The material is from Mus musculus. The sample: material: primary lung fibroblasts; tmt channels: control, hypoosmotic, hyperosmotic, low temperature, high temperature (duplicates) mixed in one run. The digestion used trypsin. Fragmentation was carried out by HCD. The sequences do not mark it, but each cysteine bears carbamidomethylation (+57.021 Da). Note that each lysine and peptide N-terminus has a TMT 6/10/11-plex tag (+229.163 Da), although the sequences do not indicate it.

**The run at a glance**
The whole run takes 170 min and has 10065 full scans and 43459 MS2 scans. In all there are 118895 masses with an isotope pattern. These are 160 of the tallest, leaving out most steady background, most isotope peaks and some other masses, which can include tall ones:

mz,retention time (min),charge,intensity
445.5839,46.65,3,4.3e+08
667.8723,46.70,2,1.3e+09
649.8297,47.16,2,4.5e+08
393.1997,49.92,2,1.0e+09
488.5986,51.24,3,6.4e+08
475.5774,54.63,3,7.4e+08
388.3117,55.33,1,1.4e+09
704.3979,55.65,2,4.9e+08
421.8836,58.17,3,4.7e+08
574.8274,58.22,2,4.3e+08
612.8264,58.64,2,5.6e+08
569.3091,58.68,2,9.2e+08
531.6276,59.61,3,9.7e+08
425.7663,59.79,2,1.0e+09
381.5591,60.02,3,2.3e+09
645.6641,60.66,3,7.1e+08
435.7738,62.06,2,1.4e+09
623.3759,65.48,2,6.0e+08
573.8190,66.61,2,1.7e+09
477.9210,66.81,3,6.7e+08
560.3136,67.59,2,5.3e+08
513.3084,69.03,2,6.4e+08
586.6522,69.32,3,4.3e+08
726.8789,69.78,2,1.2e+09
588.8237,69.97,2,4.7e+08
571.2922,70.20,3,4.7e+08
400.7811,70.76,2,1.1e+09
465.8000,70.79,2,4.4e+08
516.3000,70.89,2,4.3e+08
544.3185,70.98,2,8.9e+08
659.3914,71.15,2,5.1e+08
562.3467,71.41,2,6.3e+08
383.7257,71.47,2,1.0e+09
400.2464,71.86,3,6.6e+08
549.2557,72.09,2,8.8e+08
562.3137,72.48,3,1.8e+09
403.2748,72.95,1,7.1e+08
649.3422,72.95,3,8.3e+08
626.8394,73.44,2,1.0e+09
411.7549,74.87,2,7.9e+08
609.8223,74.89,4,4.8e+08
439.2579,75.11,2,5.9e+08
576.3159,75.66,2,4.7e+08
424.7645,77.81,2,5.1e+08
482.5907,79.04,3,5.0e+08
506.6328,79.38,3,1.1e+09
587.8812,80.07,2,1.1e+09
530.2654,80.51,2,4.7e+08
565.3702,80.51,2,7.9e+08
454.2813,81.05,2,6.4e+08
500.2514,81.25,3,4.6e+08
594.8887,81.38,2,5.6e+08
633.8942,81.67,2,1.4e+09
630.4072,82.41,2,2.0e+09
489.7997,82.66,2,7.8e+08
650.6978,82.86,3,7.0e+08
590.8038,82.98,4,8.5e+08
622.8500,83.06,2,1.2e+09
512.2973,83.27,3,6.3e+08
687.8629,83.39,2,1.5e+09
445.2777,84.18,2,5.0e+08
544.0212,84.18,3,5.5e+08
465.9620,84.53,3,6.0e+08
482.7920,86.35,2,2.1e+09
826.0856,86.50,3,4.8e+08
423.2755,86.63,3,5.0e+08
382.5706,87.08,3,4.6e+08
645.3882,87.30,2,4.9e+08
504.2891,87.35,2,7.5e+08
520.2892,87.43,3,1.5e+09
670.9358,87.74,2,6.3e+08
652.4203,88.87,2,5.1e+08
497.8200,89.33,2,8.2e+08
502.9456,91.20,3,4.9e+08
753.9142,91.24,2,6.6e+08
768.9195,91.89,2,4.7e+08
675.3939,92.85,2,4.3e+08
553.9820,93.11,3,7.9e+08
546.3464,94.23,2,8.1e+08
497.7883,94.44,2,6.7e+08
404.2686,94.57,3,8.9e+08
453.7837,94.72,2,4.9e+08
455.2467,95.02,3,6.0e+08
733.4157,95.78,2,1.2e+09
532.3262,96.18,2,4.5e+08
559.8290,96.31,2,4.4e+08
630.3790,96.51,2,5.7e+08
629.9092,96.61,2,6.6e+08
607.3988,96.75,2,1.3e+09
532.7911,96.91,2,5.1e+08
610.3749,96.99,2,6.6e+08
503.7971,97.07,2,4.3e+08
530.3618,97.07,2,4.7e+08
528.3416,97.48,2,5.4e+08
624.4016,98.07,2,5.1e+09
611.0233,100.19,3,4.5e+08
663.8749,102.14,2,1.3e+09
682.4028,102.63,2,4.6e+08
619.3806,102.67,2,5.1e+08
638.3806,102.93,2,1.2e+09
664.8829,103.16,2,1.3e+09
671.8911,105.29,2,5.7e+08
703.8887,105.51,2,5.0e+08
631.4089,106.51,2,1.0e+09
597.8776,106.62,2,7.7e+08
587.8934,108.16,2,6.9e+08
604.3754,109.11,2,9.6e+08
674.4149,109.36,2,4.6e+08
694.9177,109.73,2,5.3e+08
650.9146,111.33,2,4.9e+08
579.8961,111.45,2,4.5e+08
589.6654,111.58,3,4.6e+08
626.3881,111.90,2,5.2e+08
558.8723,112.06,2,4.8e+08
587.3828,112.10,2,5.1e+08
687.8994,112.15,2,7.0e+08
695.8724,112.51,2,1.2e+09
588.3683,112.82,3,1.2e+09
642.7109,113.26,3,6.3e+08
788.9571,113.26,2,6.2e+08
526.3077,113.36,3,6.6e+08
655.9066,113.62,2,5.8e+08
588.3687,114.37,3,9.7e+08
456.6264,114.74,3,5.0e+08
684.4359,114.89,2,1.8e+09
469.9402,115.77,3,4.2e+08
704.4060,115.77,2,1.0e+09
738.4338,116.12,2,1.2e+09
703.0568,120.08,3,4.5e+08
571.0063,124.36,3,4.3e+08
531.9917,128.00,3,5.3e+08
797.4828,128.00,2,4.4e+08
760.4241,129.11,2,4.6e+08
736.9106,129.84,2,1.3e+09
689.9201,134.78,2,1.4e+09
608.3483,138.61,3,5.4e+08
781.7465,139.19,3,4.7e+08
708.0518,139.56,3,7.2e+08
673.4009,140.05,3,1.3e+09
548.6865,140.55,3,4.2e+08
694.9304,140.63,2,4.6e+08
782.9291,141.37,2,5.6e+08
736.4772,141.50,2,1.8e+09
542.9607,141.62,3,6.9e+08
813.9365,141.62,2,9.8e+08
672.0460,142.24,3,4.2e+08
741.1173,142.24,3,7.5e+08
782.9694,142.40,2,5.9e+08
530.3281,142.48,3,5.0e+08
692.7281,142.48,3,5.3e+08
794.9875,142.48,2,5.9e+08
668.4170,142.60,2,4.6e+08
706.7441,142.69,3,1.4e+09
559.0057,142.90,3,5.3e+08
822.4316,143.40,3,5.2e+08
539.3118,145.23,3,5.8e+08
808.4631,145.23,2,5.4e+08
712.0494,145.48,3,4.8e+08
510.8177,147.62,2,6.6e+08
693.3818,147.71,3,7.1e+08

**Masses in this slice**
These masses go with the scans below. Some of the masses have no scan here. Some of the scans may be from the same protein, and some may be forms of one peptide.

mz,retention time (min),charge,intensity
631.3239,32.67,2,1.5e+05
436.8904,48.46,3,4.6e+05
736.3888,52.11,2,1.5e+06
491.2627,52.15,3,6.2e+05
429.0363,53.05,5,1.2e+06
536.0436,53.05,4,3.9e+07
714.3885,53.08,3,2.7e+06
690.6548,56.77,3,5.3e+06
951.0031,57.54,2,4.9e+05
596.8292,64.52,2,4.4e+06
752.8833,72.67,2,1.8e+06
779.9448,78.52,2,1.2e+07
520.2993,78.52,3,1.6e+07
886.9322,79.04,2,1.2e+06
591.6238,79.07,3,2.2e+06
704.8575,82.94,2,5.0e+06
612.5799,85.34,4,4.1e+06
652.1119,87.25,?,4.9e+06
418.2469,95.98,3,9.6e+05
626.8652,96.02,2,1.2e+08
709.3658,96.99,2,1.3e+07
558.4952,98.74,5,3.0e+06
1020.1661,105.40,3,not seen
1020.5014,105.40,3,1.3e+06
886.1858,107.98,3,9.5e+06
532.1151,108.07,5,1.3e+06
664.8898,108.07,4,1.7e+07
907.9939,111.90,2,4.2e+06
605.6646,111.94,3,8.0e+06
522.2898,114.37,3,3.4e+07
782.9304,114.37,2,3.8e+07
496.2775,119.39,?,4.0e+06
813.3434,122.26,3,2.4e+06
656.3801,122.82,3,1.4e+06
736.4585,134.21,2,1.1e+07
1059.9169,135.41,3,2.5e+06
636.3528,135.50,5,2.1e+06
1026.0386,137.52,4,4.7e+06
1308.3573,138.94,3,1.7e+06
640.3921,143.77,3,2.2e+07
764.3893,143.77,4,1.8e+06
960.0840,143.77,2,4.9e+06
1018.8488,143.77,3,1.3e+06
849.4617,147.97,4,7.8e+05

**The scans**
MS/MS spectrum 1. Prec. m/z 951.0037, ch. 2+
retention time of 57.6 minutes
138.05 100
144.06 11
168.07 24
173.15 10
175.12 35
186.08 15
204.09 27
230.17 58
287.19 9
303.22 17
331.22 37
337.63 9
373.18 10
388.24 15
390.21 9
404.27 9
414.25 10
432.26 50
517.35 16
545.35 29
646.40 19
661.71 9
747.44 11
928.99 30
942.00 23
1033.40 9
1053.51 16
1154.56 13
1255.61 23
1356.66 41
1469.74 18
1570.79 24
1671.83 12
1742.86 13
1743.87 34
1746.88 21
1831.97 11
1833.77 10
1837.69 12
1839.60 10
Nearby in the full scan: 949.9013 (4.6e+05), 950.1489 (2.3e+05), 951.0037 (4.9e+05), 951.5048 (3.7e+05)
Peak annotations: y1 (175.12); y4 (390.21); y11 (1053.51); y12 (1154.56); y13 (1255.61); y14 (1356.66); y15 (1469.74); y16 (1570.79); b1 (331.22); b2 (432.26); b3 (545.35); b4 (646.40); b5 (747.44); y4-NH3 (373.18); b2-H2O (414.25); a1 (303.22); a2 (404.27); a3 (517.35); parent-H2O^2 (942.00); intact tag (230.17)
Possible peptides: {"TTITTTTSSSTTVGSAR": "99%"}
Protein: Myeloid-associated differentiation marker (Myadm, O35682)

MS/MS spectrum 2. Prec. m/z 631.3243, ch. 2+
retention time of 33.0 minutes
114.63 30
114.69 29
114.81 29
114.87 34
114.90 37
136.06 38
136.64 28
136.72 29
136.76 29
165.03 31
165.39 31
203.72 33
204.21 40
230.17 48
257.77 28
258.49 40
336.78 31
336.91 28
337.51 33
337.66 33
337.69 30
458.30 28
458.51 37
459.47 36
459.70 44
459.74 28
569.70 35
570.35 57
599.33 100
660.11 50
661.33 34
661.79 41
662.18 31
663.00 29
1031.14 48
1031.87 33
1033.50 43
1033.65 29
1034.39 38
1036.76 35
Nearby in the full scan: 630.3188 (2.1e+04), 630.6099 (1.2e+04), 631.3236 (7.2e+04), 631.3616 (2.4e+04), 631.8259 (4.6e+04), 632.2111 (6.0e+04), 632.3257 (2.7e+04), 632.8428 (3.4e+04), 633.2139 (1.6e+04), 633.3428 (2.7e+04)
Peak annotations: no ion series assigned
Possible peptides: no peptide assigned

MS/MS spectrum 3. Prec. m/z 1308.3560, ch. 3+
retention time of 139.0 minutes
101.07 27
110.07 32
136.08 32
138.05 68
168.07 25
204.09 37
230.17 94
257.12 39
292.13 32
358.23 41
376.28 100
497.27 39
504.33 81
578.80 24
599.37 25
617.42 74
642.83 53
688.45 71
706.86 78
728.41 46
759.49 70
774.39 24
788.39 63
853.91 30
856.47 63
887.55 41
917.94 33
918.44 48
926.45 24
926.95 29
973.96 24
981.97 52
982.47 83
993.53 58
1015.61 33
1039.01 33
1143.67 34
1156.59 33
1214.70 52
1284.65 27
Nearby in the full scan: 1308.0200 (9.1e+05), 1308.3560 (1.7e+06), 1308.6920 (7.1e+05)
Peak annotations: y1 (376.28); y2 (504.33); y3 (617.42); y4 (688.45); y5 (759.49); y6 (887.55); y7 (1015.61); y8 (1143.67); y9 (1214.70); b1 (358.23); b3 (599.37); b4 (728.41); b5 (856.47); b6 (993.53); b6^2 (497.27); b7 (1156.59); b7^2 (578.80); b8 (1284.65); b8^2 (642.83); b9^2 (706.86); b10^2 (788.39); b11^2 (853.91); b12^2 (917.94); b13^2 (981.97); internal QQ (257.12); internal YQ (292.13); Imm-Q (101.07); Imm-H (110.07); Imm-Y (136.08); intact tag (230.17); b12^2 isotope (918.44); b13^2 isotope (982.47)
Possible peptides: {"QLQEQHYQQYMQQLYQVQLAQQQAALQK picked at isotope +2": "98%"}
Protein: Golgi resident protein GCP60 (Acbd3, Q8BMP6)

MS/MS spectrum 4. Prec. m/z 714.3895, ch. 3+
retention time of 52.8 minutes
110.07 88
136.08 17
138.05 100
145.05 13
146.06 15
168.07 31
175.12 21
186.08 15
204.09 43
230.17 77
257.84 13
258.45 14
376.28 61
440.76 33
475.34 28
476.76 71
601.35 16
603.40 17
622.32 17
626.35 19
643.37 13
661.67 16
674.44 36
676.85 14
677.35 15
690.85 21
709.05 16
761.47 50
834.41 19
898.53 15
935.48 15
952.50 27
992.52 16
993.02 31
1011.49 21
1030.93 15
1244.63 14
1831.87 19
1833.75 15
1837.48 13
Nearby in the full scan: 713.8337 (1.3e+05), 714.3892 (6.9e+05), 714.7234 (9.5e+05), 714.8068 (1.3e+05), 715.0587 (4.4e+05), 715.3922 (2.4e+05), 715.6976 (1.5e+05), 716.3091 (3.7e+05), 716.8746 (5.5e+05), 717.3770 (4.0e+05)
Peak annotations: y1 (376.28); y2 (475.34); y3 (603.40); y4 (674.44); y5 (761.47); y6 (898.53); b3 (643.37); b6 (952.50); b6^2 (476.76); b8^2 (622.32); b9^2 (690.85); y6-H2O^2 (440.76); b3-NH3 (626.35); b6-NH3 (935.48); Imm-H (110.07); Imm-Y (136.08); intact tag (230.17)
Possible peptides: {"QERPPDYQHSAQVK": "99%"}
Protein: Extended synaptotagmin-2 (Esyt2, Q3TZZ7)

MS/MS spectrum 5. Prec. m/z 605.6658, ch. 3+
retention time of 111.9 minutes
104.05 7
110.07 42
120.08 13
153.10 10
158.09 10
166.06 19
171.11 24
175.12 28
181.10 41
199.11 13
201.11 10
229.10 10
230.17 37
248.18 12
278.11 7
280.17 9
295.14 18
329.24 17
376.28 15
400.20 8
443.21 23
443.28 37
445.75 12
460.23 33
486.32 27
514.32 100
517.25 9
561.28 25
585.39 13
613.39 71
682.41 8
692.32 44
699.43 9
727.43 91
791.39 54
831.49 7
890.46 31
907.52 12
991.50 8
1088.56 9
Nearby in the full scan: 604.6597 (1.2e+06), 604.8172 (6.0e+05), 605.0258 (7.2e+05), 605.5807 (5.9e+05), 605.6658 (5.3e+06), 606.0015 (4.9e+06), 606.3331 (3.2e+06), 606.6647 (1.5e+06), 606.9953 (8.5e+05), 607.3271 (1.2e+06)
Peak annotations: y1 (175.12); y4 (460.23); y5 (561.28); y6 (692.32); y7 (791.39); y8 (890.46); y9 (991.50); y10 (1088.56); b1 (329.24); b2 (443.28); b3 (514.32); b4 (613.39); b5 (727.43); y1-NH3 (158.09); y4-NH3 (443.21); b7-H2O (907.52); a3 (486.32); a4 (585.39); a5 (699.43); internal AV (171.11); internal PT-H2O (181.10); internal PT (199.11); internal PM-CO (201.11); internal PM (229.10); Imm-M (104.05); intact tag (230.17)
Possible peptides: {"VNAVNPTVVMTPMGR": "99%"}
Protein: L-xylulose reductase (Dcxr, Q91X52)

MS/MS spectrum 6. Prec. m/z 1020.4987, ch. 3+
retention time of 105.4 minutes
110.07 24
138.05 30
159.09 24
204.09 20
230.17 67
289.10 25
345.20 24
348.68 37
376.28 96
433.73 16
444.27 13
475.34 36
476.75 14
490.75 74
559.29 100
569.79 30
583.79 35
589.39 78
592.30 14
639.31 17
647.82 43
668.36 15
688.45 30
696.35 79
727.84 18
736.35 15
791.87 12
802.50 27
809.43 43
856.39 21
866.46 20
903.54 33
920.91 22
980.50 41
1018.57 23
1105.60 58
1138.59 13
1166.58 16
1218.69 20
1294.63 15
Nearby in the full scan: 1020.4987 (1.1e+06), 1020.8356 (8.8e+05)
Peak annotations: y1 (376.28); y2 (475.34); y3 (589.39); y4 (688.45); y5 (802.50); y6 (903.54); y7 (1018.57); y8 (1105.60); y9 (1218.69); b1 (345.20); b2 (444.27); b3 (559.29); b4 (696.35); b4^2 (348.68); b5 (809.43); b6 (866.46); b6^2 (433.73); b7 (980.50); b7^2 (490.75); b8 (1166.58); b8^2 (583.79); b9 (1294.63); b9^2 (647.82); b10^2 (727.84); b11^2 (791.87); b12^2 (856.39); b13^2 (920.91); b9-NH3^2 (639.31); a4 (668.36); a8 (1138.59); internal QC (289.10); Imm-H (110.07); Imm-W (159.09); intact tag (230.17)
Possible peptides: {"DVDHLGNWQCQEEISDTNVNVK picked at isotope +1": "99%"}
Protein: Ubiquitin carboxyl-terminal hydrolase 40 (Usp40, Q8BWR4)

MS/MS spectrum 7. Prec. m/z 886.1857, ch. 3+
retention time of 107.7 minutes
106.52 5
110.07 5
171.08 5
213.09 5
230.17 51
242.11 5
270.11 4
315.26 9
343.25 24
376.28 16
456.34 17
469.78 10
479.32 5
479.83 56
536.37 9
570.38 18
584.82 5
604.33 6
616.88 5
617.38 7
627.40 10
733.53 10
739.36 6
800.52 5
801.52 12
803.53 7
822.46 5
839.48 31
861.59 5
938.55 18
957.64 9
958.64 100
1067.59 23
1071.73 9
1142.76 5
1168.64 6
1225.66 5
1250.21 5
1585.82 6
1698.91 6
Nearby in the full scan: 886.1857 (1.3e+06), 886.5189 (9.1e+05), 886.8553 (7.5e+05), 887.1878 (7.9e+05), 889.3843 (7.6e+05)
Peak annotations: y1 (376.28); y2 (733.53); y3 (861.59); y4 (958.64); y4^2 (479.83); y5 (1071.73); y5^2 (536.37); y6 (1142.76); b1 (343.25); b2 (456.34); b3 (570.38); b4 (627.40); b6 (839.48); b7 (938.55); b8 (1067.59); b9 (1168.64); b10 (1225.66); b14 (1585.82); b15 (1698.91); b6-NH3 (822.46); a1 (315.26); internal PD (213.09); internal GPD (270.11); intact tag (230.17)
Possible peptides: {"LLNGPDVETGTSTAIPQKK": "99%"}
Protein: Putative divalent cation/proton antiporter TMEM165 (Tmem165, P52875)

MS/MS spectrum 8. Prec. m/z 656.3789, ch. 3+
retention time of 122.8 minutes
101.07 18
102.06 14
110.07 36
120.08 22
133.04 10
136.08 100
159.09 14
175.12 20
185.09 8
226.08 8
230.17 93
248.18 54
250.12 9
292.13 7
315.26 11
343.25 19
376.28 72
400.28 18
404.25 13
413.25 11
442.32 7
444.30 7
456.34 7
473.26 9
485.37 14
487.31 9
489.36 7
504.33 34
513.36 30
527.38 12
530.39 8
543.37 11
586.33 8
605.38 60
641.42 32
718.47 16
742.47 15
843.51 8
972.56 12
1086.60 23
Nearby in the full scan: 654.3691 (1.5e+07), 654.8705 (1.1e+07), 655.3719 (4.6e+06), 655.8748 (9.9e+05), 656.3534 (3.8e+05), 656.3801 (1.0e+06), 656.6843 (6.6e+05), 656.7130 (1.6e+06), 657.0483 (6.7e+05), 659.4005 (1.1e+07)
Peak annotations: y1 (376.28); y2 (504.33); y3 (605.38); y4 (718.47); b1 (343.25); b2 (400.28); b3 (513.36); b4 (641.42); b5 (742.47); b6 (843.51); b7 (972.56); b8 (1086.60); y2-NH3 (487.31); a1 (315.26); a3 (485.37); Imm-Q (101.07); Imm-E (102.06); Imm-Y (136.08); intact tag (230.17)
Possible peptides: {"LGLQTTENYLTQK": "99%"}
Protein: Cilia- and flagella-associated protein 97 (Cfap97, Q6ZPR1)

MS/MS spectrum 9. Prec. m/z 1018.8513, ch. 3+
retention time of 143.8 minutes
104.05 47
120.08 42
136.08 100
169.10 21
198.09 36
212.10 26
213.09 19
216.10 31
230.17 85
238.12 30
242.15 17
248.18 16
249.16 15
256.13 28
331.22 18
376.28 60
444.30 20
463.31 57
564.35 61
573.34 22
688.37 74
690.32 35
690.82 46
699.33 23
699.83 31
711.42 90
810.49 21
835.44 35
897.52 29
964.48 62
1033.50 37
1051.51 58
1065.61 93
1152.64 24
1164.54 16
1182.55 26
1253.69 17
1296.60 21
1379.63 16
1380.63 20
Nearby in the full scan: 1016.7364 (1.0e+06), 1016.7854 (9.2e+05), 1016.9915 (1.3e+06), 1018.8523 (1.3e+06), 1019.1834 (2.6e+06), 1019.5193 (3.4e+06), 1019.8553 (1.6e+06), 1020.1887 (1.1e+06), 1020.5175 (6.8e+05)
Peak annotations: y1 (376.28); y2 (463.31); y3 (564.35); y4 (711.42); y5 (810.49); y6 (897.52); y8 (1065.61); y9 (1152.64); y10 (1253.69); b1 (331.22); b2 (444.30); b3 (573.34); b4 (688.37); b5 (835.44); b6 (964.48); b7 (1051.51); b8 (1182.55); b9 (1296.60); b7-H2O (1033.50); b8-H2O (1164.54); b10-H2O (1379.63); internal PA (169.10); internal NT-H2O (198.09); internal NT (216.10); internal SPA-H2O (238.12); internal LQ (242.15); internal SPA (256.13); Imm-M (104.05); Imm-F (120.08); Imm-Y (136.08); intact tag (230.17); b10-H2O isotope (1380.63)
Possible peptides: {"TIEDFESMNTYLQTSPASVFTSK": "99%"}
Protein: Arylamine N-acetyltransferase 2 (Nat2, P50295)

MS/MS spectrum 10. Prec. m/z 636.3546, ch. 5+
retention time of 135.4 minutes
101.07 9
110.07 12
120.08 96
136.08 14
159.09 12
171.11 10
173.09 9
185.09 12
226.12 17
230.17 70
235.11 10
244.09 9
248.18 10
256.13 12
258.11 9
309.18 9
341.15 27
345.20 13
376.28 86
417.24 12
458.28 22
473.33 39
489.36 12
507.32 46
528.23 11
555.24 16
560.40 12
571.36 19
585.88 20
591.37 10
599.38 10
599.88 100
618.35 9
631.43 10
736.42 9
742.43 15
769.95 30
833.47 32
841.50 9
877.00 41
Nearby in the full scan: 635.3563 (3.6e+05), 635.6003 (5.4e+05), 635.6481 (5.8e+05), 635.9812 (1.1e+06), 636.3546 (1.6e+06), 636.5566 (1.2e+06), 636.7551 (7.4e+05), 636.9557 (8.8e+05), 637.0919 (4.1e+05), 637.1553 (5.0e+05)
Peak annotations: y1 (376.28); y2 (507.32); y4 (736.42); y5 (833.47); y5^2 (417.24); b1 (345.20); b2 (458.28); b3 (571.36); b5 (742.43); b6 (841.50); b7^2 (599.88); b10^2 (769.95); b12^2 (877.00); y3-NH3 (618.35); b7-NH3^2 (591.37); internal AT (173.09); internal PQ (226.12); internal QD (244.09); internal PQD (341.15); internal PQDVD (555.24); Imm-Q (101.07); Imm-F (120.08); intact tag (230.17)
Possible peptides: {"DLLNGVKPQDVDFATTATPTQMK": "99%"}
Protein: CCA tRNA nucleotidyltransferase 1, mitochondrial (Trnt1, Q8K1J6)

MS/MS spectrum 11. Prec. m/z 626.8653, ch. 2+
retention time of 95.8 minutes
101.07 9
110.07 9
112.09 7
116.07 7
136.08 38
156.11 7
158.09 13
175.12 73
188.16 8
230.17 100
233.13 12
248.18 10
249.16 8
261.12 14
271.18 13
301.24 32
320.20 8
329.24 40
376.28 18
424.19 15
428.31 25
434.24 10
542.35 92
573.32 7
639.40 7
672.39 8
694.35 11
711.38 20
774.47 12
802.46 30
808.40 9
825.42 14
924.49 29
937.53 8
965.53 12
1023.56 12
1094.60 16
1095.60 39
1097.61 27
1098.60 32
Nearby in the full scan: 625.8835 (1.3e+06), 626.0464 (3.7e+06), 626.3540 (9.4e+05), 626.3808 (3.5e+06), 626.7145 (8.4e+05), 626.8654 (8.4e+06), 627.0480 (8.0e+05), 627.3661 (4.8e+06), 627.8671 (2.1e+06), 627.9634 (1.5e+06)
Peak annotations: y1 (175.12); y5 (711.38); y6 (825.42); y7 (924.49); b1 (329.24); b2 (428.31); b3 (542.35); b4 (639.40); b5 (802.46); b6 (965.53); y1-NH3 (158.09); y2-NH3 (271.18); y3-NH3 (434.24); y5-NH3 (694.35); y6-NH3 (808.40); a1 (301.24); a5 (774.47); a6 (937.53); internal PY-CO (233.13); internal PY (261.12); internal PYY (424.19); Imm-R-NH3 (112.09); Imm-Y (136.08); intact tag (230.17)
Possible peptides: {"VVNPYYLR": "99%"}
Protein: 5'-AMP-activated protein kinase catalytic subunit alpha-1 (Prkaa1, Q5EG47)

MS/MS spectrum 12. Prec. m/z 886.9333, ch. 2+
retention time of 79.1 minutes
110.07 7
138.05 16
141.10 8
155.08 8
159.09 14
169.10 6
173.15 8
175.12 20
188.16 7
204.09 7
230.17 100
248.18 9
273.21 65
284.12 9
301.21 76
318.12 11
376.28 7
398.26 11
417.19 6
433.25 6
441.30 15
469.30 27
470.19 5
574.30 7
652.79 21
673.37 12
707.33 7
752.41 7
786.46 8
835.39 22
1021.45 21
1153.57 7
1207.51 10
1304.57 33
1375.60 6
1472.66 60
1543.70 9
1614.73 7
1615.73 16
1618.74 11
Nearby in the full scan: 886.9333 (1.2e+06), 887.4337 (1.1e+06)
Peak annotations: y1 (175.12); y5 (707.33); y7 (835.39); y9 (1021.45); y11 (1207.51); y12 (1304.57); y12^2 (652.79); y13 (1375.60); y14 (1472.66); b1 (301.21); b2 (398.26); b3 (469.30); b6 (752.41); b11 (1153.57); y2-NH3 (318.12); y3-NH3 (417.19); a1 (273.21); a3 (441.30); internal PA-CO (141.10); internal PG (155.08); internal PA (169.10); internal PGE (284.12); internal PGEGE (470.19); Imm-W (159.09); intact tag (230.17)
Possible peptides: {"APAPGEGEGASWVCR": "99%"}
Protein: PHD finger protein 1 (Phf1, Q9Z1B8)

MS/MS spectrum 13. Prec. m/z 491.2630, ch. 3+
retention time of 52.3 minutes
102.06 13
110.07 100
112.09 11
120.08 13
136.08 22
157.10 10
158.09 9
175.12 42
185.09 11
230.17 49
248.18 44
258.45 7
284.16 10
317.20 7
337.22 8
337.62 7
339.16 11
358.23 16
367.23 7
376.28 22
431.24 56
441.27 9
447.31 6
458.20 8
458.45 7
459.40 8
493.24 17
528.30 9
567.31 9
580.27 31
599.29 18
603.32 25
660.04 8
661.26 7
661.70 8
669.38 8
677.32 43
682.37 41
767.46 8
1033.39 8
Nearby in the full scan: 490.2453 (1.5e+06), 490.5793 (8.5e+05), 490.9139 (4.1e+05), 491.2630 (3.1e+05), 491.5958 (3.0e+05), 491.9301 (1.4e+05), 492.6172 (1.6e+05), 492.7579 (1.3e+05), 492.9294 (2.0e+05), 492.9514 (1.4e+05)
Peak annotations: y1 (175.12); y5 (493.24); y6 (580.27); y7 (677.32); y7^2 (339.16); b1 (317.20); b2 (431.24); b3 (528.30); b5 (682.37); y1-NH3 (158.09); Imm-R-NH3 (112.09); intact tag (230.17)
Possible peptides: {"SNPPGIPSSGSSR": "99%"}
Protein: Zinc finger C2HC domain-containing protein 1A (Zc2hc1a, Q8BJH1)

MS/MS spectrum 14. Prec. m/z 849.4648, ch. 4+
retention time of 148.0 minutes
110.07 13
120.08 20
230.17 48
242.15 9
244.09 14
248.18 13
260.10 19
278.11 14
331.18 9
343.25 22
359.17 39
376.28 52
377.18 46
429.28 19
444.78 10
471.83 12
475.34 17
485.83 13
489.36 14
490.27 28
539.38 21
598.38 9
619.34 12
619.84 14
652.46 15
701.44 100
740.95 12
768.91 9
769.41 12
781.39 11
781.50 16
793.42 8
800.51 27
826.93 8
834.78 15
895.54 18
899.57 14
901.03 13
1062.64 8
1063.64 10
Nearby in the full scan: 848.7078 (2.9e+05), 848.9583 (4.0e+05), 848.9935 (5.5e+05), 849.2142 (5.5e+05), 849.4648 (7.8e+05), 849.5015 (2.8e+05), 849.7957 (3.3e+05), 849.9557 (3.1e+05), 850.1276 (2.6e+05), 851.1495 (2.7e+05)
Peak annotations: y1 (376.28); y5^2 (444.78); y8^2 (619.34); y11^2 (768.91); b1 (343.25); b3 (539.38); b4 (652.46); b5 (781.50); b6 (895.54); internal LGA (242.15); Imm-F (120.08); intact tag (230.17); y8^2 isotope (619.84); y11^2 isotope (769.41)
Possible peptides: {"IPVIENLGATLDQFDAIDFSDNEIRK picked at isotope +3": "90%"}
Protein: U2 small nuclear ribonucleoprotein A' (Snrpa1, P57784)

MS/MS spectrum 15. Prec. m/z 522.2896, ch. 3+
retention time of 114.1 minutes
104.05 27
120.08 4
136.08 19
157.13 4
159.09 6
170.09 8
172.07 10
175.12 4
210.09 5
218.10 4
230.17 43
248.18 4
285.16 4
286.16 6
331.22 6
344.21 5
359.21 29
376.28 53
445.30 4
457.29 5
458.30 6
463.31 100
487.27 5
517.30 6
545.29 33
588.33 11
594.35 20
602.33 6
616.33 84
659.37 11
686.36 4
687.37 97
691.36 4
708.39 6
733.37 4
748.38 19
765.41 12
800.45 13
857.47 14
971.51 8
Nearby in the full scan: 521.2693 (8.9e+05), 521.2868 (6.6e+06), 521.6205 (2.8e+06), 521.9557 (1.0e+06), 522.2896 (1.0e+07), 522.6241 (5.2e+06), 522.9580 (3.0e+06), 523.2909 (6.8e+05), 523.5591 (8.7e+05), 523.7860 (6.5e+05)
Peak annotations: y1 (376.28); y2 (463.31); y3 (594.35); y4 (708.39); y5 (765.41); b1 (359.21); b2 (545.29); b3 (616.33); b4 (687.37); b5 (800.45); b6 (857.47); b7 (971.51); y2-H2O (445.30); y4-NH3 (691.36); y5-NH3 (748.38); a1 (331.22); a2 (517.30); a3 (588.33); a4 (659.37); internal GN (172.07); internal LGN (285.16); Imm-M (104.05); Imm-W (159.09); intact tag (230.17)
Possible peptides: {"EWAALGNMSK": "99%"}
Protein: Golgi resident protein GCP60 (Acbd3, Q8BMP6)

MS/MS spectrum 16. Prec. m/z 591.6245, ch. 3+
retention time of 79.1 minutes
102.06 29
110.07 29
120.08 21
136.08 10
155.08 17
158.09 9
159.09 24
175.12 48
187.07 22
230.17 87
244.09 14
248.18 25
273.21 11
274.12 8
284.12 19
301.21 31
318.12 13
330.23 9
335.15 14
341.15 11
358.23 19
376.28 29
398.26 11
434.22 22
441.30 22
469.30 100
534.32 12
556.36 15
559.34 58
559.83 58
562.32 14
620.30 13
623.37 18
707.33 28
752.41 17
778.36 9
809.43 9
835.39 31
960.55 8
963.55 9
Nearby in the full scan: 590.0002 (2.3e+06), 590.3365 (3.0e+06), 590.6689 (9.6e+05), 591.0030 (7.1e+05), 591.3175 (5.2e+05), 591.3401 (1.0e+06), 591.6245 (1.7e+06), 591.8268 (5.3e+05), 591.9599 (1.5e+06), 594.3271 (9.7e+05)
The same neutral mass as scan 12, in a different charge state and at about the same time. Shared peaks include that scan's b1, b2, b3, b6, y1, y5 and y7.
Peak annotations: y1 (175.12); y2 (335.15); y3 (434.22); y4 (620.30); y5 (707.33); y6 (778.36); y7 (835.39); b1 (301.21); b2 (398.26); b3 (469.30); b5 (623.37); b6 (752.41); b7 (809.43); y1-NH3 (158.09); y2-NH3 (318.12); a1 (273.21); a3 (441.30); internal PG (155.08); internal GE (187.07); internal GEG (244.09); internal SW (274.12); internal PGE (284.12); internal PGEG (341.15); Imm-E (102.06); Imm-W (159.09); intact tag (230.17)
Possible peptides: {"APAPGEGEGASWVCR": "99%"}
Protein: PHD finger protein 1 (Phf1, Q9Z1B8)

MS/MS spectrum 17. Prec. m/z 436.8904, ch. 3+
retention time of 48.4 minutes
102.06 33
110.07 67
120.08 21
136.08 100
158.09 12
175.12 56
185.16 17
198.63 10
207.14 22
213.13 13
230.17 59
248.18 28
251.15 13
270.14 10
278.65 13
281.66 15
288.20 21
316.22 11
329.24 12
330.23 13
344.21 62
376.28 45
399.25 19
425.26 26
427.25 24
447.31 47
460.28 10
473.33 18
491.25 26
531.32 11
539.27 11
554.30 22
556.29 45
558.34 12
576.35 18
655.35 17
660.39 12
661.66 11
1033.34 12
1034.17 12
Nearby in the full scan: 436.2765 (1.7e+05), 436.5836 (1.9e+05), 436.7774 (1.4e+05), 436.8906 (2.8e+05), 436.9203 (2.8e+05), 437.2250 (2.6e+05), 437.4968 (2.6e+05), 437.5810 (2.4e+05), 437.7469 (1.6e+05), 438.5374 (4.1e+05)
Peak annotations: y1 (175.12); y2 (288.20); y3 (425.26); y3^2 (213.13); y4 (554.30); y5 (655.35); b1 (344.21); b2 (491.25); y1-NH3 (158.09); b2-CH4SO (427.25); a1 (316.22); internal HL (251.15); Imm-E (102.06); Imm-H (110.07); Imm-Y (136.08); intact tag (230.17)
Possible peptides: {"NM[+15.9949]YTEHLR": "99%"}
Protein: Epididymis-specific alpha-mannosidase (Man2b2, O54782)

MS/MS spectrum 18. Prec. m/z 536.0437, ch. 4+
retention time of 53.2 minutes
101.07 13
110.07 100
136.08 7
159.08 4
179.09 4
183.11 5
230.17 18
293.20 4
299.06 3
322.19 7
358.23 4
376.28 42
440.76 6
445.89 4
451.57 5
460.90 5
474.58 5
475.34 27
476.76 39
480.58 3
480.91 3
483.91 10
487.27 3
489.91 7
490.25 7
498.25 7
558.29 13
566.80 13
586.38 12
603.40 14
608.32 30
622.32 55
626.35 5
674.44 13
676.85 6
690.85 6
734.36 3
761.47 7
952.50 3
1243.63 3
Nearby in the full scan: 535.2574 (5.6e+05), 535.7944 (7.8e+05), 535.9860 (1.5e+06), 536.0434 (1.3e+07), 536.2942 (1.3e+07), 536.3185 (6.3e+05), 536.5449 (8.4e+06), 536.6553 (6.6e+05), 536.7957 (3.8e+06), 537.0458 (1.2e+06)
The same neutral mass as scan 4, in a different charge state and at about the same time. Shared peaks include scan 4's b6^2, b8^2, b9^2, y1, y2, y3, y4 and y5.
Peak annotations: y1 (376.28); y2 (475.34); y3 (603.40); y4 (674.44); y5 (761.47); b1 (358.23); b2 (487.27); b3^2 (322.19); b6 (952.50); b6^2 (476.76); b7^2 (558.29); b8 (1243.63); b8^2 (622.32); b9^2 (690.85); b9^3 (460.90); b10^2 (734.36); b10^3 (489.91); y3-NH3 (586.38); y6-H2O^2 (440.76); b3-NH3 (626.35); internal SA (159.08); Imm-Q (101.07); Imm-H (110.07); Imm-Y (136.08); intact tag (230.17); b10^3 isotope (490.25)
Possible peptides: {"QERPPDYQHSAQVK": "99%"}
Protein: Extended synaptotagmin-2 (Esyt2, Q3TZZ7)

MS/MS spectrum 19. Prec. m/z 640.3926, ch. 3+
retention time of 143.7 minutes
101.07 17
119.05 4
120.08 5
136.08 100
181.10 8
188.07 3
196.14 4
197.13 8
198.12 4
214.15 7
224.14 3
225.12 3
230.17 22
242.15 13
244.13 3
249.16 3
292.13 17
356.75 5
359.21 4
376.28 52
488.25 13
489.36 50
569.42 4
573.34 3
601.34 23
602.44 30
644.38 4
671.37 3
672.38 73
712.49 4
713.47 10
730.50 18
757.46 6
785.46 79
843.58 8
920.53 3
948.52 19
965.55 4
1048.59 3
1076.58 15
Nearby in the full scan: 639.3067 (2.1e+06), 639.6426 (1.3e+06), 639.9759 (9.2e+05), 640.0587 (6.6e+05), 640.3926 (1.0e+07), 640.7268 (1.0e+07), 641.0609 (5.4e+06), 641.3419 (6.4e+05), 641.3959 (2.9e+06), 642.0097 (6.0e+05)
Peak annotations: y1 (376.28); y2 (489.36); y3 (602.44); y4 (730.50); y5 (843.58); b1 (359.21); b2 (488.25); b3 (601.34); b4 (672.38); b5 (785.46); b6 (948.52); b7 (1076.58); y4-H2O (712.49); y4-NH3 (713.47); a3 (573.34); a4 (644.38); a5 (757.46); a6 (920.53); a7 (1048.59); internal QI-CO (214.15); internal QI (242.15); internal YQ (292.13); Imm-Q (101.07); Imm-Y (136.08); intact tag (230.17)
Possible peptides: {"EELALYQIQLLK": "99%"}
Protein: Bifunctional coenzyme A synthase (Coasy, Q9DBL7)

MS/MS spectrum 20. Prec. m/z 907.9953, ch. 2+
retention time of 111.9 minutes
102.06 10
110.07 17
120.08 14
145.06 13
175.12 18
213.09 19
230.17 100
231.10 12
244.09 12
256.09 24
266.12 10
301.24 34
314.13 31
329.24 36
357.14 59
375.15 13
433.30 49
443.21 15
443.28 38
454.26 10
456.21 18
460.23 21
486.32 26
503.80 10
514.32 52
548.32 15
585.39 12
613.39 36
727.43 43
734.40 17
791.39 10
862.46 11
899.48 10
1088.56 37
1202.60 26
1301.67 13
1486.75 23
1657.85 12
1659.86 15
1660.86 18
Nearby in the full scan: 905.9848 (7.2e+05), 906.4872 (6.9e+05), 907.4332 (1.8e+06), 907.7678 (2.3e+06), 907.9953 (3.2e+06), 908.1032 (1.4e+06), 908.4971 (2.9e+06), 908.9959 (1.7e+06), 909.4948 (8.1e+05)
The same neutral mass as scan 5, at another charge and at about the same time. Recurring here: that scan's b2, b3, b4, b5, y1, y4, y7 and y10.
Peak annotations: y1 (175.12); y4 (460.23); y7 (791.39); y10 (1088.56); y11 (1202.60); y12 (1301.67); y14 (1486.75); b1 (329.24); b2 (443.28); b3 (514.32); b4 (613.39); b5 (727.43); y4-NH3 (443.21); a1 (301.24); a3 (486.32); a4 (585.39); parent-NH3^2 (899.48); intact tag (230.17)
Possible peptides: {"VNAVNPTVVMTPMGR": "99%"}
Protein: L-xylulose reductase (Dcxr, Q91X52)

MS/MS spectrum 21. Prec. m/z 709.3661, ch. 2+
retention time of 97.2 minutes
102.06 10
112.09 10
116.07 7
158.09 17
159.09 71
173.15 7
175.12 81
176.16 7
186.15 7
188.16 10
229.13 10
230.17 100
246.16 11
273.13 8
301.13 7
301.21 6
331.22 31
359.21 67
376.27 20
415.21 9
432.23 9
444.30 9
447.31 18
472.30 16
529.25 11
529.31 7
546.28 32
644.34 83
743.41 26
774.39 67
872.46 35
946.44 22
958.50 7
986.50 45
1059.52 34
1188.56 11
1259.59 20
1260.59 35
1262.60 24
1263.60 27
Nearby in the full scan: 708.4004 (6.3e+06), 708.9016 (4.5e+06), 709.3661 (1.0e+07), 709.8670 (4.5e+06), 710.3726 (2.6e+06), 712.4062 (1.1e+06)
Peak annotations: y1 (175.12); y2 (246.16); y3 (432.23); y4 (546.28); y6 (774.39); y8 (946.44); y9 (1059.52); b1 (359.21); b2 (472.30); b3 (529.31); b4 (644.34); b5 (743.41); b6 (872.46); b7 (986.50); y1-NH3 (158.09); y2-NH3 (229.13); y3-NH3 (415.21); y4-NH3 (529.25); a1 (331.22); a2 (444.30); a7 (958.50); internal NW-CO (273.13); internal NW (301.13); Imm-E (102.06); Imm-R-NH3 (112.09); Imm-W (159.09); intact tag (230.17)
Possible peptides: {"EIGDVENWAR": "99%"}
Protein: Biogenesis of lysosome-related organelles complex 1 subunit 1 (Bloc1s1, O55102)

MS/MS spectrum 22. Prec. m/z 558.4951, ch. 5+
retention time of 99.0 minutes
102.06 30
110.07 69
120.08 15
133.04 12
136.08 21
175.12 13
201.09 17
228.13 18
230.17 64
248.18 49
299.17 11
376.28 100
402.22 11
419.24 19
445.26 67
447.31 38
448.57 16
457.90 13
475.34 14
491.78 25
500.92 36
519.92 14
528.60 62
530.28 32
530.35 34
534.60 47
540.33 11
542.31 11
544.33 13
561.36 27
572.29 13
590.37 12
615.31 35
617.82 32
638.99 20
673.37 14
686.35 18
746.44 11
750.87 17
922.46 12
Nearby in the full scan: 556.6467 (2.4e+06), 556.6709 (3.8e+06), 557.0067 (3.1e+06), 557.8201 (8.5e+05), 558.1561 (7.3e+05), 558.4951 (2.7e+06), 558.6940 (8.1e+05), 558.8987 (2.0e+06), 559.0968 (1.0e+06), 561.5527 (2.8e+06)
Peak annotations: y1 (376.28); y2 (447.31); y3 (561.36); b7^2 (491.78); b9^2 (617.82); b10^2 (686.35); b10^3 (457.90); b11^2 (750.87); b11^3 (500.92); b12^3 (534.60); b13^3 (572.29); b14^2 (922.46); b14^3 (615.31); b15^3 (638.99); y3-NH3 (544.33); y4-NH3 (673.37); internal EA (201.09); Imm-E (102.06); Imm-H (110.07); intact tag (230.17)
Possible peptides: {"IVDRPGDHDHETLEAIAENAK": "90%"}
Protein: CCA tRNA nucleotidyltransferase 1, mitochondrial (Trnt1, Q8K1J6)

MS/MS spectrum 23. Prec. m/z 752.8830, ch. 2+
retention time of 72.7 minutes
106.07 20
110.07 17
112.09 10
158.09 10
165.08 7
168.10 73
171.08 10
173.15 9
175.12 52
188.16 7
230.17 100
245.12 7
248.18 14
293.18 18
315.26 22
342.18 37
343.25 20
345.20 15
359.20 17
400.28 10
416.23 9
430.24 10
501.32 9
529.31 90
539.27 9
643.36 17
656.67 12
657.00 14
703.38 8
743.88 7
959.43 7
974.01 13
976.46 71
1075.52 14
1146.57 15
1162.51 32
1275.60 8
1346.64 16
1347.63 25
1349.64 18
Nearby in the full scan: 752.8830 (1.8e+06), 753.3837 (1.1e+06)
Peak annotations: y1 (175.12); y3 (359.20); y4 (430.24); y11 (1162.51); b1 (343.25); b2 (400.28); b4 (643.36); b7 (976.46); b8 (1075.52); b9 (1146.57); y1-NH3 (158.09); y2-NH3 (245.12); y3-NH3 (342.18); b7-NH3 (959.43); a1 (315.26); a3 (501.32); parent-H2O^2 (743.88); Imm-R-NH3 (112.09); intact tag (230.17)
Possible peptides: {"IGENMSDVAPSR": "99%"}
Protein: Gamma-tubulin complex component 6 (Tubgcp6, G5E8P0)

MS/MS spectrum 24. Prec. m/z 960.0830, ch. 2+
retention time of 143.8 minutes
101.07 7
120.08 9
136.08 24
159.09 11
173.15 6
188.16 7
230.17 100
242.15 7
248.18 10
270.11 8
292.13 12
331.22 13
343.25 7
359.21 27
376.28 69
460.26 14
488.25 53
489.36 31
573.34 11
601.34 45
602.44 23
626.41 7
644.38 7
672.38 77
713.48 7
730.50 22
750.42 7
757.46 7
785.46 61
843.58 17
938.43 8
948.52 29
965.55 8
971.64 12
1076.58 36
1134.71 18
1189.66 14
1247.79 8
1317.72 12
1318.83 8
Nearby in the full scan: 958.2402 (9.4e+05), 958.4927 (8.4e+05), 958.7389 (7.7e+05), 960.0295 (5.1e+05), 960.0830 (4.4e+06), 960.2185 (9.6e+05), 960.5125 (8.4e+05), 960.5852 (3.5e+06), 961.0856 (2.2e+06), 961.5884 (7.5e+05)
Same neutral mass as scan 19, in a different charge state and at about the same time. The peaks in common include scan 19's b5, b6, b7, y1, y2, y3, y4 and y5.
Peak annotations: y1 (376.28); y2 (489.36); y3 (602.44); y4 (730.50); y5 (843.58); y6 (971.64); y7 (1134.71); y8 (1247.79); y9 (1318.83); b1 (359.21); b2 (488.25); b3 (601.34); b4 (672.38); b5 (785.46); b6 (948.52); b7 (1076.58); b8 (1189.66); b9 (1317.72); y4-NH3 (713.48); a1 (331.22); a2 (460.26); a3 (573.34); a4 (644.38); a5 (757.46); internal QI (242.15); internal YQ (292.13); Imm-Q (101.07); Imm-Y (136.08); intact tag (230.17)
Possible peptides: {"EELALYQIQLLK": "99%"}
Protein: Bifunctional coenzyme A synthase (Coasy, Q9DBL7)

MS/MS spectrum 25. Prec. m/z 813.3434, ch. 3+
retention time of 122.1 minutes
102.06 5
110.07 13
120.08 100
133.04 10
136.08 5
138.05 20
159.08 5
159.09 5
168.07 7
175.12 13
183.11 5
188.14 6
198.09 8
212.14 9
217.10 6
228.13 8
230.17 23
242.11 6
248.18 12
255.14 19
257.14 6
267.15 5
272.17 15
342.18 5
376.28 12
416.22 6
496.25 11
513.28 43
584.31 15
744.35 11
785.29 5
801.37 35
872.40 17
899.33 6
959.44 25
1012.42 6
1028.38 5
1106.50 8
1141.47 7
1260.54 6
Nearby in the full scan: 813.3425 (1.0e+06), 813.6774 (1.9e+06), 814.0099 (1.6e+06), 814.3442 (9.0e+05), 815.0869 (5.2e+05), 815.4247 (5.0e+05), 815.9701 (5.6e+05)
Peak annotations: no ion series assigned
Possible peptides: no confident match

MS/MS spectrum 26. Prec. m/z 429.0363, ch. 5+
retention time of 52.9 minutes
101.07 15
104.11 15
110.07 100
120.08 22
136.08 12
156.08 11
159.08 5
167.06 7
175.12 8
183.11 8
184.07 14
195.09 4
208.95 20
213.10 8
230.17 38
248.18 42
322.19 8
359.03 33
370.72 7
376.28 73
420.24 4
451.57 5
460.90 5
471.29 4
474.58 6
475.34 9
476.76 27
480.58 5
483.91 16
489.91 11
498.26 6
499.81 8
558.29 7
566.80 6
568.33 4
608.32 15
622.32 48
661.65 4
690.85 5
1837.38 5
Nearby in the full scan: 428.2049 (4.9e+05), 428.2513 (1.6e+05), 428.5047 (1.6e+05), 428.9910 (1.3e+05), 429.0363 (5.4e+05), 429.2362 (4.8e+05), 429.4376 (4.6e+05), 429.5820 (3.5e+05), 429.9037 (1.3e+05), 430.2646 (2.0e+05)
Same neutral mass as scan 18, at another charge and at about the same time. The peaks in common include scan 18's b6^2, b7^2, b8^2, b9^2, b9^3, b10^3, y1 and y2.
Peak annotations: y1 (376.28); y2 (475.34); b3^2 (322.19); b4^2 (370.72); b6^2 (476.76); b7^2 (558.29); b8^2 (622.32); b9^2 (690.85); b9^3 (460.90); b10^3 (489.91); internal SA (159.08); Imm-Q (101.07); Imm-H (110.07); Imm-Y (136.08); intact tag (230.17)
Possible peptides: {"QERPPDYQHSAQVK": "99%"}
Protein: Extended synaptotagmin-2 (Esyt2, Q3TZZ7)

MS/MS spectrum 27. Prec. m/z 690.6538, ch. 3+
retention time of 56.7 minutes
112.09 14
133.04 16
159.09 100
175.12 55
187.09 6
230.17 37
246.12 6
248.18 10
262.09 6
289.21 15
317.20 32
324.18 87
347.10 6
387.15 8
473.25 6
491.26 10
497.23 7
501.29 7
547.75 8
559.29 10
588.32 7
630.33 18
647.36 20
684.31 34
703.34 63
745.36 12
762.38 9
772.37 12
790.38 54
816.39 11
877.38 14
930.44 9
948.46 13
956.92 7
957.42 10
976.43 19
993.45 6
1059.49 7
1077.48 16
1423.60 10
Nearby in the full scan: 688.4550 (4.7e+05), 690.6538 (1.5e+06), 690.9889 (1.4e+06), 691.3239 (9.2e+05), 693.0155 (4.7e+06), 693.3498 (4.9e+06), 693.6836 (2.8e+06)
Peak annotations: y1 (175.12); y6 (647.36); y6^2 (324.18); y7 (762.38); y9 (993.45); y9^2 (497.23); y10^2 (547.75); y12^2 (684.31); y16^2 (877.38); b1 (317.20); b3 (501.29); b4 (588.32); b5 (703.34); b6 (790.38); b11 (1423.60); y5-NH3 (559.29); y6-NH3 (630.33); y7-NH3 (745.36); y8-NH3 (816.39); y9-NH3 (976.43); y10-NH3 (1077.48); b6-H2O (772.37); b8-H2O (1059.49); a1 (289.21); internal TC (262.09); internal CAD (347.10); internal PSSD (387.15); Imm-R-NH3 (112.09); Imm-C(cam) (133.04); Imm-W (159.09); intact tag (230.17)
Possible peptides: {"SPSSDSWTCADASTGRR": "99%"}
Protein: ADP-ribosylation factor GTPase-activating protein 1 (Arfgap1, Q9EPJ9)

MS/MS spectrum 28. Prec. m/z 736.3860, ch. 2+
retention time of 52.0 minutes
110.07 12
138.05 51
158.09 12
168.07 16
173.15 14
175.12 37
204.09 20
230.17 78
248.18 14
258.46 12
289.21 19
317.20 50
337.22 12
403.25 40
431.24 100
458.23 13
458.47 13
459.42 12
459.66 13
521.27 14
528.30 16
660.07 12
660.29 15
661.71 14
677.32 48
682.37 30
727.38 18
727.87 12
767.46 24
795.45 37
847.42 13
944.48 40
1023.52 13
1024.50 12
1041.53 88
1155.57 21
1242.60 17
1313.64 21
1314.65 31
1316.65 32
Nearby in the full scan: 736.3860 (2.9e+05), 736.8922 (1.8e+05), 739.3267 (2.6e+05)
The same neutral mass as scan 13, in a different charge state and at about the same time. Recurring here: that scan's b1, b2, b3, b5, y1 and y7.
Peak annotations: y1 (175.12); y7 (677.32); y9 (847.42); y10 (944.48); y11 (1041.53); y11^2 (521.27); y12 (1155.57); b1 (317.20); b2 (431.24); b3 (528.30); b5 (682.37); b6 (795.45); y1-NH3 (158.09); y7-NH3 (660.29); y11-H2O (1023.52); y11-NH3 (1024.50); a1 (289.21); a2 (403.25); a6 (767.46); parent-H2O^2 (727.38); parent-NH3^2 (727.87); intact tag (230.17)
Possible peptides: {"SNPPGIPSSGSSR": "99%"}
Protein: Zinc finger C2HC domain-containing protein 1A (Zc2hc1a, Q8BJH1)

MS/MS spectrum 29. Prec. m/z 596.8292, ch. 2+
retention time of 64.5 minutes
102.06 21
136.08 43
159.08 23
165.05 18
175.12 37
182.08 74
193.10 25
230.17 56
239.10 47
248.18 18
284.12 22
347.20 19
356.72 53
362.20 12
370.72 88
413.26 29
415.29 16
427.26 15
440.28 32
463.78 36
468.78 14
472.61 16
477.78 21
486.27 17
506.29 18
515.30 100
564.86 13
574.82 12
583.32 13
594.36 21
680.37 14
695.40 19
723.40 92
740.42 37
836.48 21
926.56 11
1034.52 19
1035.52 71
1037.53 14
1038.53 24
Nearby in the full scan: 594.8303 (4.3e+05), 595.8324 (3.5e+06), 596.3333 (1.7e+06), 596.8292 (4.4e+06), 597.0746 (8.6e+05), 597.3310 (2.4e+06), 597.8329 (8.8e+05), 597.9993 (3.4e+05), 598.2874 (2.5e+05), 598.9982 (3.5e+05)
Peak annotations: y1 (182.08); y2 (239.10); b5 (740.42); b5^2 (370.72); b6^2 (427.26); b7^2 (477.78); b8^2 (506.29); b2-NH3 (440.28); b4-NH3 (594.36); b5-NH3 (723.40); b5-NH3^2 (362.20); b6-NH3 (836.48); b7-H2O^2 (468.78); internal TG (159.08); internal PGE (284.12); Imm-E (102.06); Imm-Y (136.08); intact tag (230.17)
Possible peptides: {"ARPGEITGY": "98%"}
Protein: Myeloid-associated differentiation marker (Myadm, O35682)

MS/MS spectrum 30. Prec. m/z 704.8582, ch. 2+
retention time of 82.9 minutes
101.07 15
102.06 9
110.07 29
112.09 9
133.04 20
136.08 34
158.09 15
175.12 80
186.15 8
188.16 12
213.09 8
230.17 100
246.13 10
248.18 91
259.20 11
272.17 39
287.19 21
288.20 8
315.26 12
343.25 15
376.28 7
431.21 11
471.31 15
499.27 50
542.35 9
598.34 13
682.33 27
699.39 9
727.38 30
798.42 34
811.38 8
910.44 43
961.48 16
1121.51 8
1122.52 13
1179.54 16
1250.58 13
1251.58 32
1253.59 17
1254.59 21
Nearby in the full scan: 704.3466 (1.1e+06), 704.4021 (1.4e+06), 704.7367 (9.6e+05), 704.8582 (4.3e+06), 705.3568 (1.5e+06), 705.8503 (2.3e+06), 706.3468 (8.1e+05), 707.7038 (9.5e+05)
Peak annotations: y1 (175.12); y2 (288.20); y5 (682.33); y6 (811.38); y7 (910.44); y9 (1122.52); b1 (287.19); b3 (499.27); b4 (598.34); b5 (727.38); b6 (798.42); b7 (961.48); b8 (1121.51); y1-NH3 (158.09); y3-NH3 (431.21); a1 (259.20); a5 (699.39); internal PD (213.09); Imm-E (102.06); Imm-R-NH3 (112.09); Imm-C(cam) (133.04); Imm-Y (136.08); intact tag (230.17)
Possible peptides: {"GPDVEAYCLR": "99%"}
Protein: Transmembrane protein 9B (Tmem9b, Q9JJR8)

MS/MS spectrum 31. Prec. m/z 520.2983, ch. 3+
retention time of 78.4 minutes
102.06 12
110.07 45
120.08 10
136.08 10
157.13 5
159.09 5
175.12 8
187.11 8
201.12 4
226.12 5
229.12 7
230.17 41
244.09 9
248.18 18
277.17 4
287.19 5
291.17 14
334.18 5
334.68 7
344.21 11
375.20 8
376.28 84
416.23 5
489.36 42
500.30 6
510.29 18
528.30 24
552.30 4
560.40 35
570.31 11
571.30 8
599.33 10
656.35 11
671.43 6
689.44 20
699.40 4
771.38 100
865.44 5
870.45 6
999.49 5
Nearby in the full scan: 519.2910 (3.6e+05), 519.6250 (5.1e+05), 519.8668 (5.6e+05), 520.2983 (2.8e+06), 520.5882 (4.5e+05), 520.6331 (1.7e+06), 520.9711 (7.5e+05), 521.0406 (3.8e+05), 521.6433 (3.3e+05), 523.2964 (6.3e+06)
Peak annotations: y1 (376.28); y2 (489.36); y3 (560.40); y4 (689.44); b1 (287.19); b2 (344.21); b4 (528.30); b5 (599.33); b6 (656.35); b7 (771.38); b8 (870.45); b9 (999.49); y4-H2O (671.43); b4-H2O (510.29); a4 (500.30); internal VE-CO (201.12); internal VE (229.12); internal AGD (244.09); Imm-E (102.06); intact tag (230.17)
Possible peptides: {"GGPSAGDVEAIK": "99%"}
Protein: U2 small nuclear ribonucleoprotein A' (Snrpa1, P57784)

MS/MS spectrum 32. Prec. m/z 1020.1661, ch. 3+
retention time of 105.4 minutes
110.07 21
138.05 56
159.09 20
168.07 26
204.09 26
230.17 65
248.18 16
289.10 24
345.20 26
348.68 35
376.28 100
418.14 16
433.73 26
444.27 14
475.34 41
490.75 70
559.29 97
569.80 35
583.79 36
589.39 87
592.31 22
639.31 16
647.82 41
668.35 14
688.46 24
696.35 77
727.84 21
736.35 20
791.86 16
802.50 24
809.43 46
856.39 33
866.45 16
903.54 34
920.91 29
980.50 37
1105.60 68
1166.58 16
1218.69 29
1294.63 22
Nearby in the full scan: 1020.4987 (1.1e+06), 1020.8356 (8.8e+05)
Peak annotations: y1 (376.28); y2 (475.34); y3 (589.39); y4 (688.46); y5 (802.50); y6 (903.54); y8 (1105.60); y9 (1218.69); b1 (345.20); b2 (444.27); b3 (559.29); b4 (696.35); b4^2 (348.68); b5 (809.43); b6 (866.45); b6^2 (433.73); b7 (980.50); b7^2 (490.75); b8 (1166.58); b8^2 (583.79); b9 (1294.63); b9^2 (647.82); b10^2 (727.84); b11^2 (791.86); b12^2 (856.39); b13^2 (920.91); b9-NH3^2 (639.31); a4 (668.35); internal QC (289.10); internal CQE (418.14); Imm-H (110.07); Imm-W (159.09); intact tag (230.17)
Possible peptides: {"DVDHLGNWQCQEEISDTNVNVK": "99%"}
Protein: Ubiquitin carboxyl-terminal hydrolase 40 (Usp40, Q8BWR4)

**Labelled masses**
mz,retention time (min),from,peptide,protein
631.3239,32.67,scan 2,no label,-
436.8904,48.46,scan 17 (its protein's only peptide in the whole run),NM[+15.9949]YTEHLR,Man2b2 (rests on one peptide)
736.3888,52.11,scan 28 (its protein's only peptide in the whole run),SNPPGIPSSGSSR,Zc2hc1a (rests on one peptide)
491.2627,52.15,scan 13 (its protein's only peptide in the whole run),SNPPGIPSSGSSR,Zc2hc1a (rests on one peptide)
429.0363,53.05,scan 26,QERPPDYQHSAQVK,Esyt2
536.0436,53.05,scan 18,QERPPDYQHSAQVK,Esyt2
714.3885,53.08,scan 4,QERPPDYQHSAQVK,Esyt2
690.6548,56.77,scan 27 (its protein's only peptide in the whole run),SPSSDSWTCADASTGRR,Arfgap1 (rests on one peptide)
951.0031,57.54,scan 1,TTITTTTSSSTTVGSAR,Myadm
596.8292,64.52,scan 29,ARPGEITGY,Myadm
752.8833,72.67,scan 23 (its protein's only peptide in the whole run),IGENMSDVAPSR,Tubgcp6 (rests on one peptide)
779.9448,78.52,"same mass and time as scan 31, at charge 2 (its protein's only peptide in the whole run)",GGPSAGDVEAIK,Snrpa1 (rests on one peptide)
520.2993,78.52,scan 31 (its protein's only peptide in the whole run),GGPSAGDVEAIK,Snrpa1 (rests on one peptide)
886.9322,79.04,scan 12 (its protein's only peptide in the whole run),APAPGEGEGASWVCR,Phf1 (rests on one peptide)
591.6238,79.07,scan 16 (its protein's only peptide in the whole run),APAPGEGEGASWVCR,Phf1 (rests on one peptide)
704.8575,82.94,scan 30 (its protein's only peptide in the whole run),GPDVEAYCLR,Tmem9b (rests on one peptide)
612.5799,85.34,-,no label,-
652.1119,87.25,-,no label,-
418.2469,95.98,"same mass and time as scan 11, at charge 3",VVNPYYLR,Prkaa1
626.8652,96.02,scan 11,VVNPYYLR,Prkaa1
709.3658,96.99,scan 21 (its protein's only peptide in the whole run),EIGDVENWAR,Bloc1s1 (rests on one peptide)
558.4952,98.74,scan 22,IVDRPGDHDHETLEAIAENAK,Trnt1
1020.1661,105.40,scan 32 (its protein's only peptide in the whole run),DVDHLGNWQCQEEISDTNVNVK,Usp40 (rests on one peptide)
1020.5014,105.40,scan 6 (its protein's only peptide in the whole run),DVDHLGNWQCQEEISDTNVNVK picked at isotope +1,Usp40 (rests on one peptide)
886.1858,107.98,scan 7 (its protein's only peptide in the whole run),LLNGPDVETGTSTAIPQKK,Tmem165 (rests on one peptide)
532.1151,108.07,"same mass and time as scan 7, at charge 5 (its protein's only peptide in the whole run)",LLNGPDVETGTSTAIPQKK,Tmem165 (rests on one peptide)
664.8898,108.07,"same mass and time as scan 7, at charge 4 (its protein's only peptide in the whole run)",LLNGPDVETGTSTAIPQKK,Tmem165 (rests on one peptide)
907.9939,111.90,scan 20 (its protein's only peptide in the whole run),VNAVNPTVVMTPMGR,Dcxr (rests on one peptide)
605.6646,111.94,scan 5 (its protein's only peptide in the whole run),VNAVNPTVVMTPMGR,Dcxr (rests on one peptide)
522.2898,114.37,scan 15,EWAALGNMSK,Acbd3
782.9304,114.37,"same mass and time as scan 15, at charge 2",EWAALGNMSK,Acbd3
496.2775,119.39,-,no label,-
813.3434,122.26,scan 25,no label,-
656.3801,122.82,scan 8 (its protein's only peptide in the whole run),LGLQTTENYLTQK,Cfap97 (rests on one peptide)
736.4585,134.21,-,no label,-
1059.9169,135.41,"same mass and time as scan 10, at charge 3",DLLNGVKPQDVDFATTATPTQMK,Trnt1
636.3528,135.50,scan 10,DLLNGVKPQDVDFATTATPTQMK,Trnt1
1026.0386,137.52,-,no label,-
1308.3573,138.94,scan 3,QLQEQHYQQYMQQLYQVQLAQQQAALQK picked at isotope +2,Acbd3
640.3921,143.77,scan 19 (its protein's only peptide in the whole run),EELALYQIQLLK,Coasy (rests on one peptide)
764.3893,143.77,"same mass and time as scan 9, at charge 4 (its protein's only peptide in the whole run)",TIEDFESMNTYLQTSPASVFTSK,Nat2 (rests on one peptide)
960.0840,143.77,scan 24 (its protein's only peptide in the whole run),EELALYQIQLLK,Coasy (rests on one peptide)
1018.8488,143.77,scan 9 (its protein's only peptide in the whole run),TIEDFESMNTYLQTSPASVFTSK,Nat2 (rests on one peptide)
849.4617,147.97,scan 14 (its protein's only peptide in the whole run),IPVIENLGATLDQFDAIDFSDNEIRK picked at isotope +3,Snrpa1 (rests on one peptide)

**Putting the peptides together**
- Scans 1 and 29: 2 peptides of Myeloid-associated differentiation marker (Myadm, O35682). These scans cover residues 8-24 and 154-162 of its 320 residues.
- Scans 3 and 15: 2 peptides of Golgi resident protein GCP60 (Acbd3, Q8BMP6). These scans cover residues 142-151 and 276-303 of its 525 residues.
- Scans 10 and 22: 2 peptides of CCA tRNA nucleotidyltransferase 1, mitochondrial (Trnt1, Q8K1J6). These scans cover residues 68-90 and 208-228 of its 434 residues.
- Scans 14 and 31: 2 peptides of U2 small nuclear ribonucleoprotein A' (Snrpa1, P57784). These scans cover residues 31-56 and 194-205 of its 255 residues.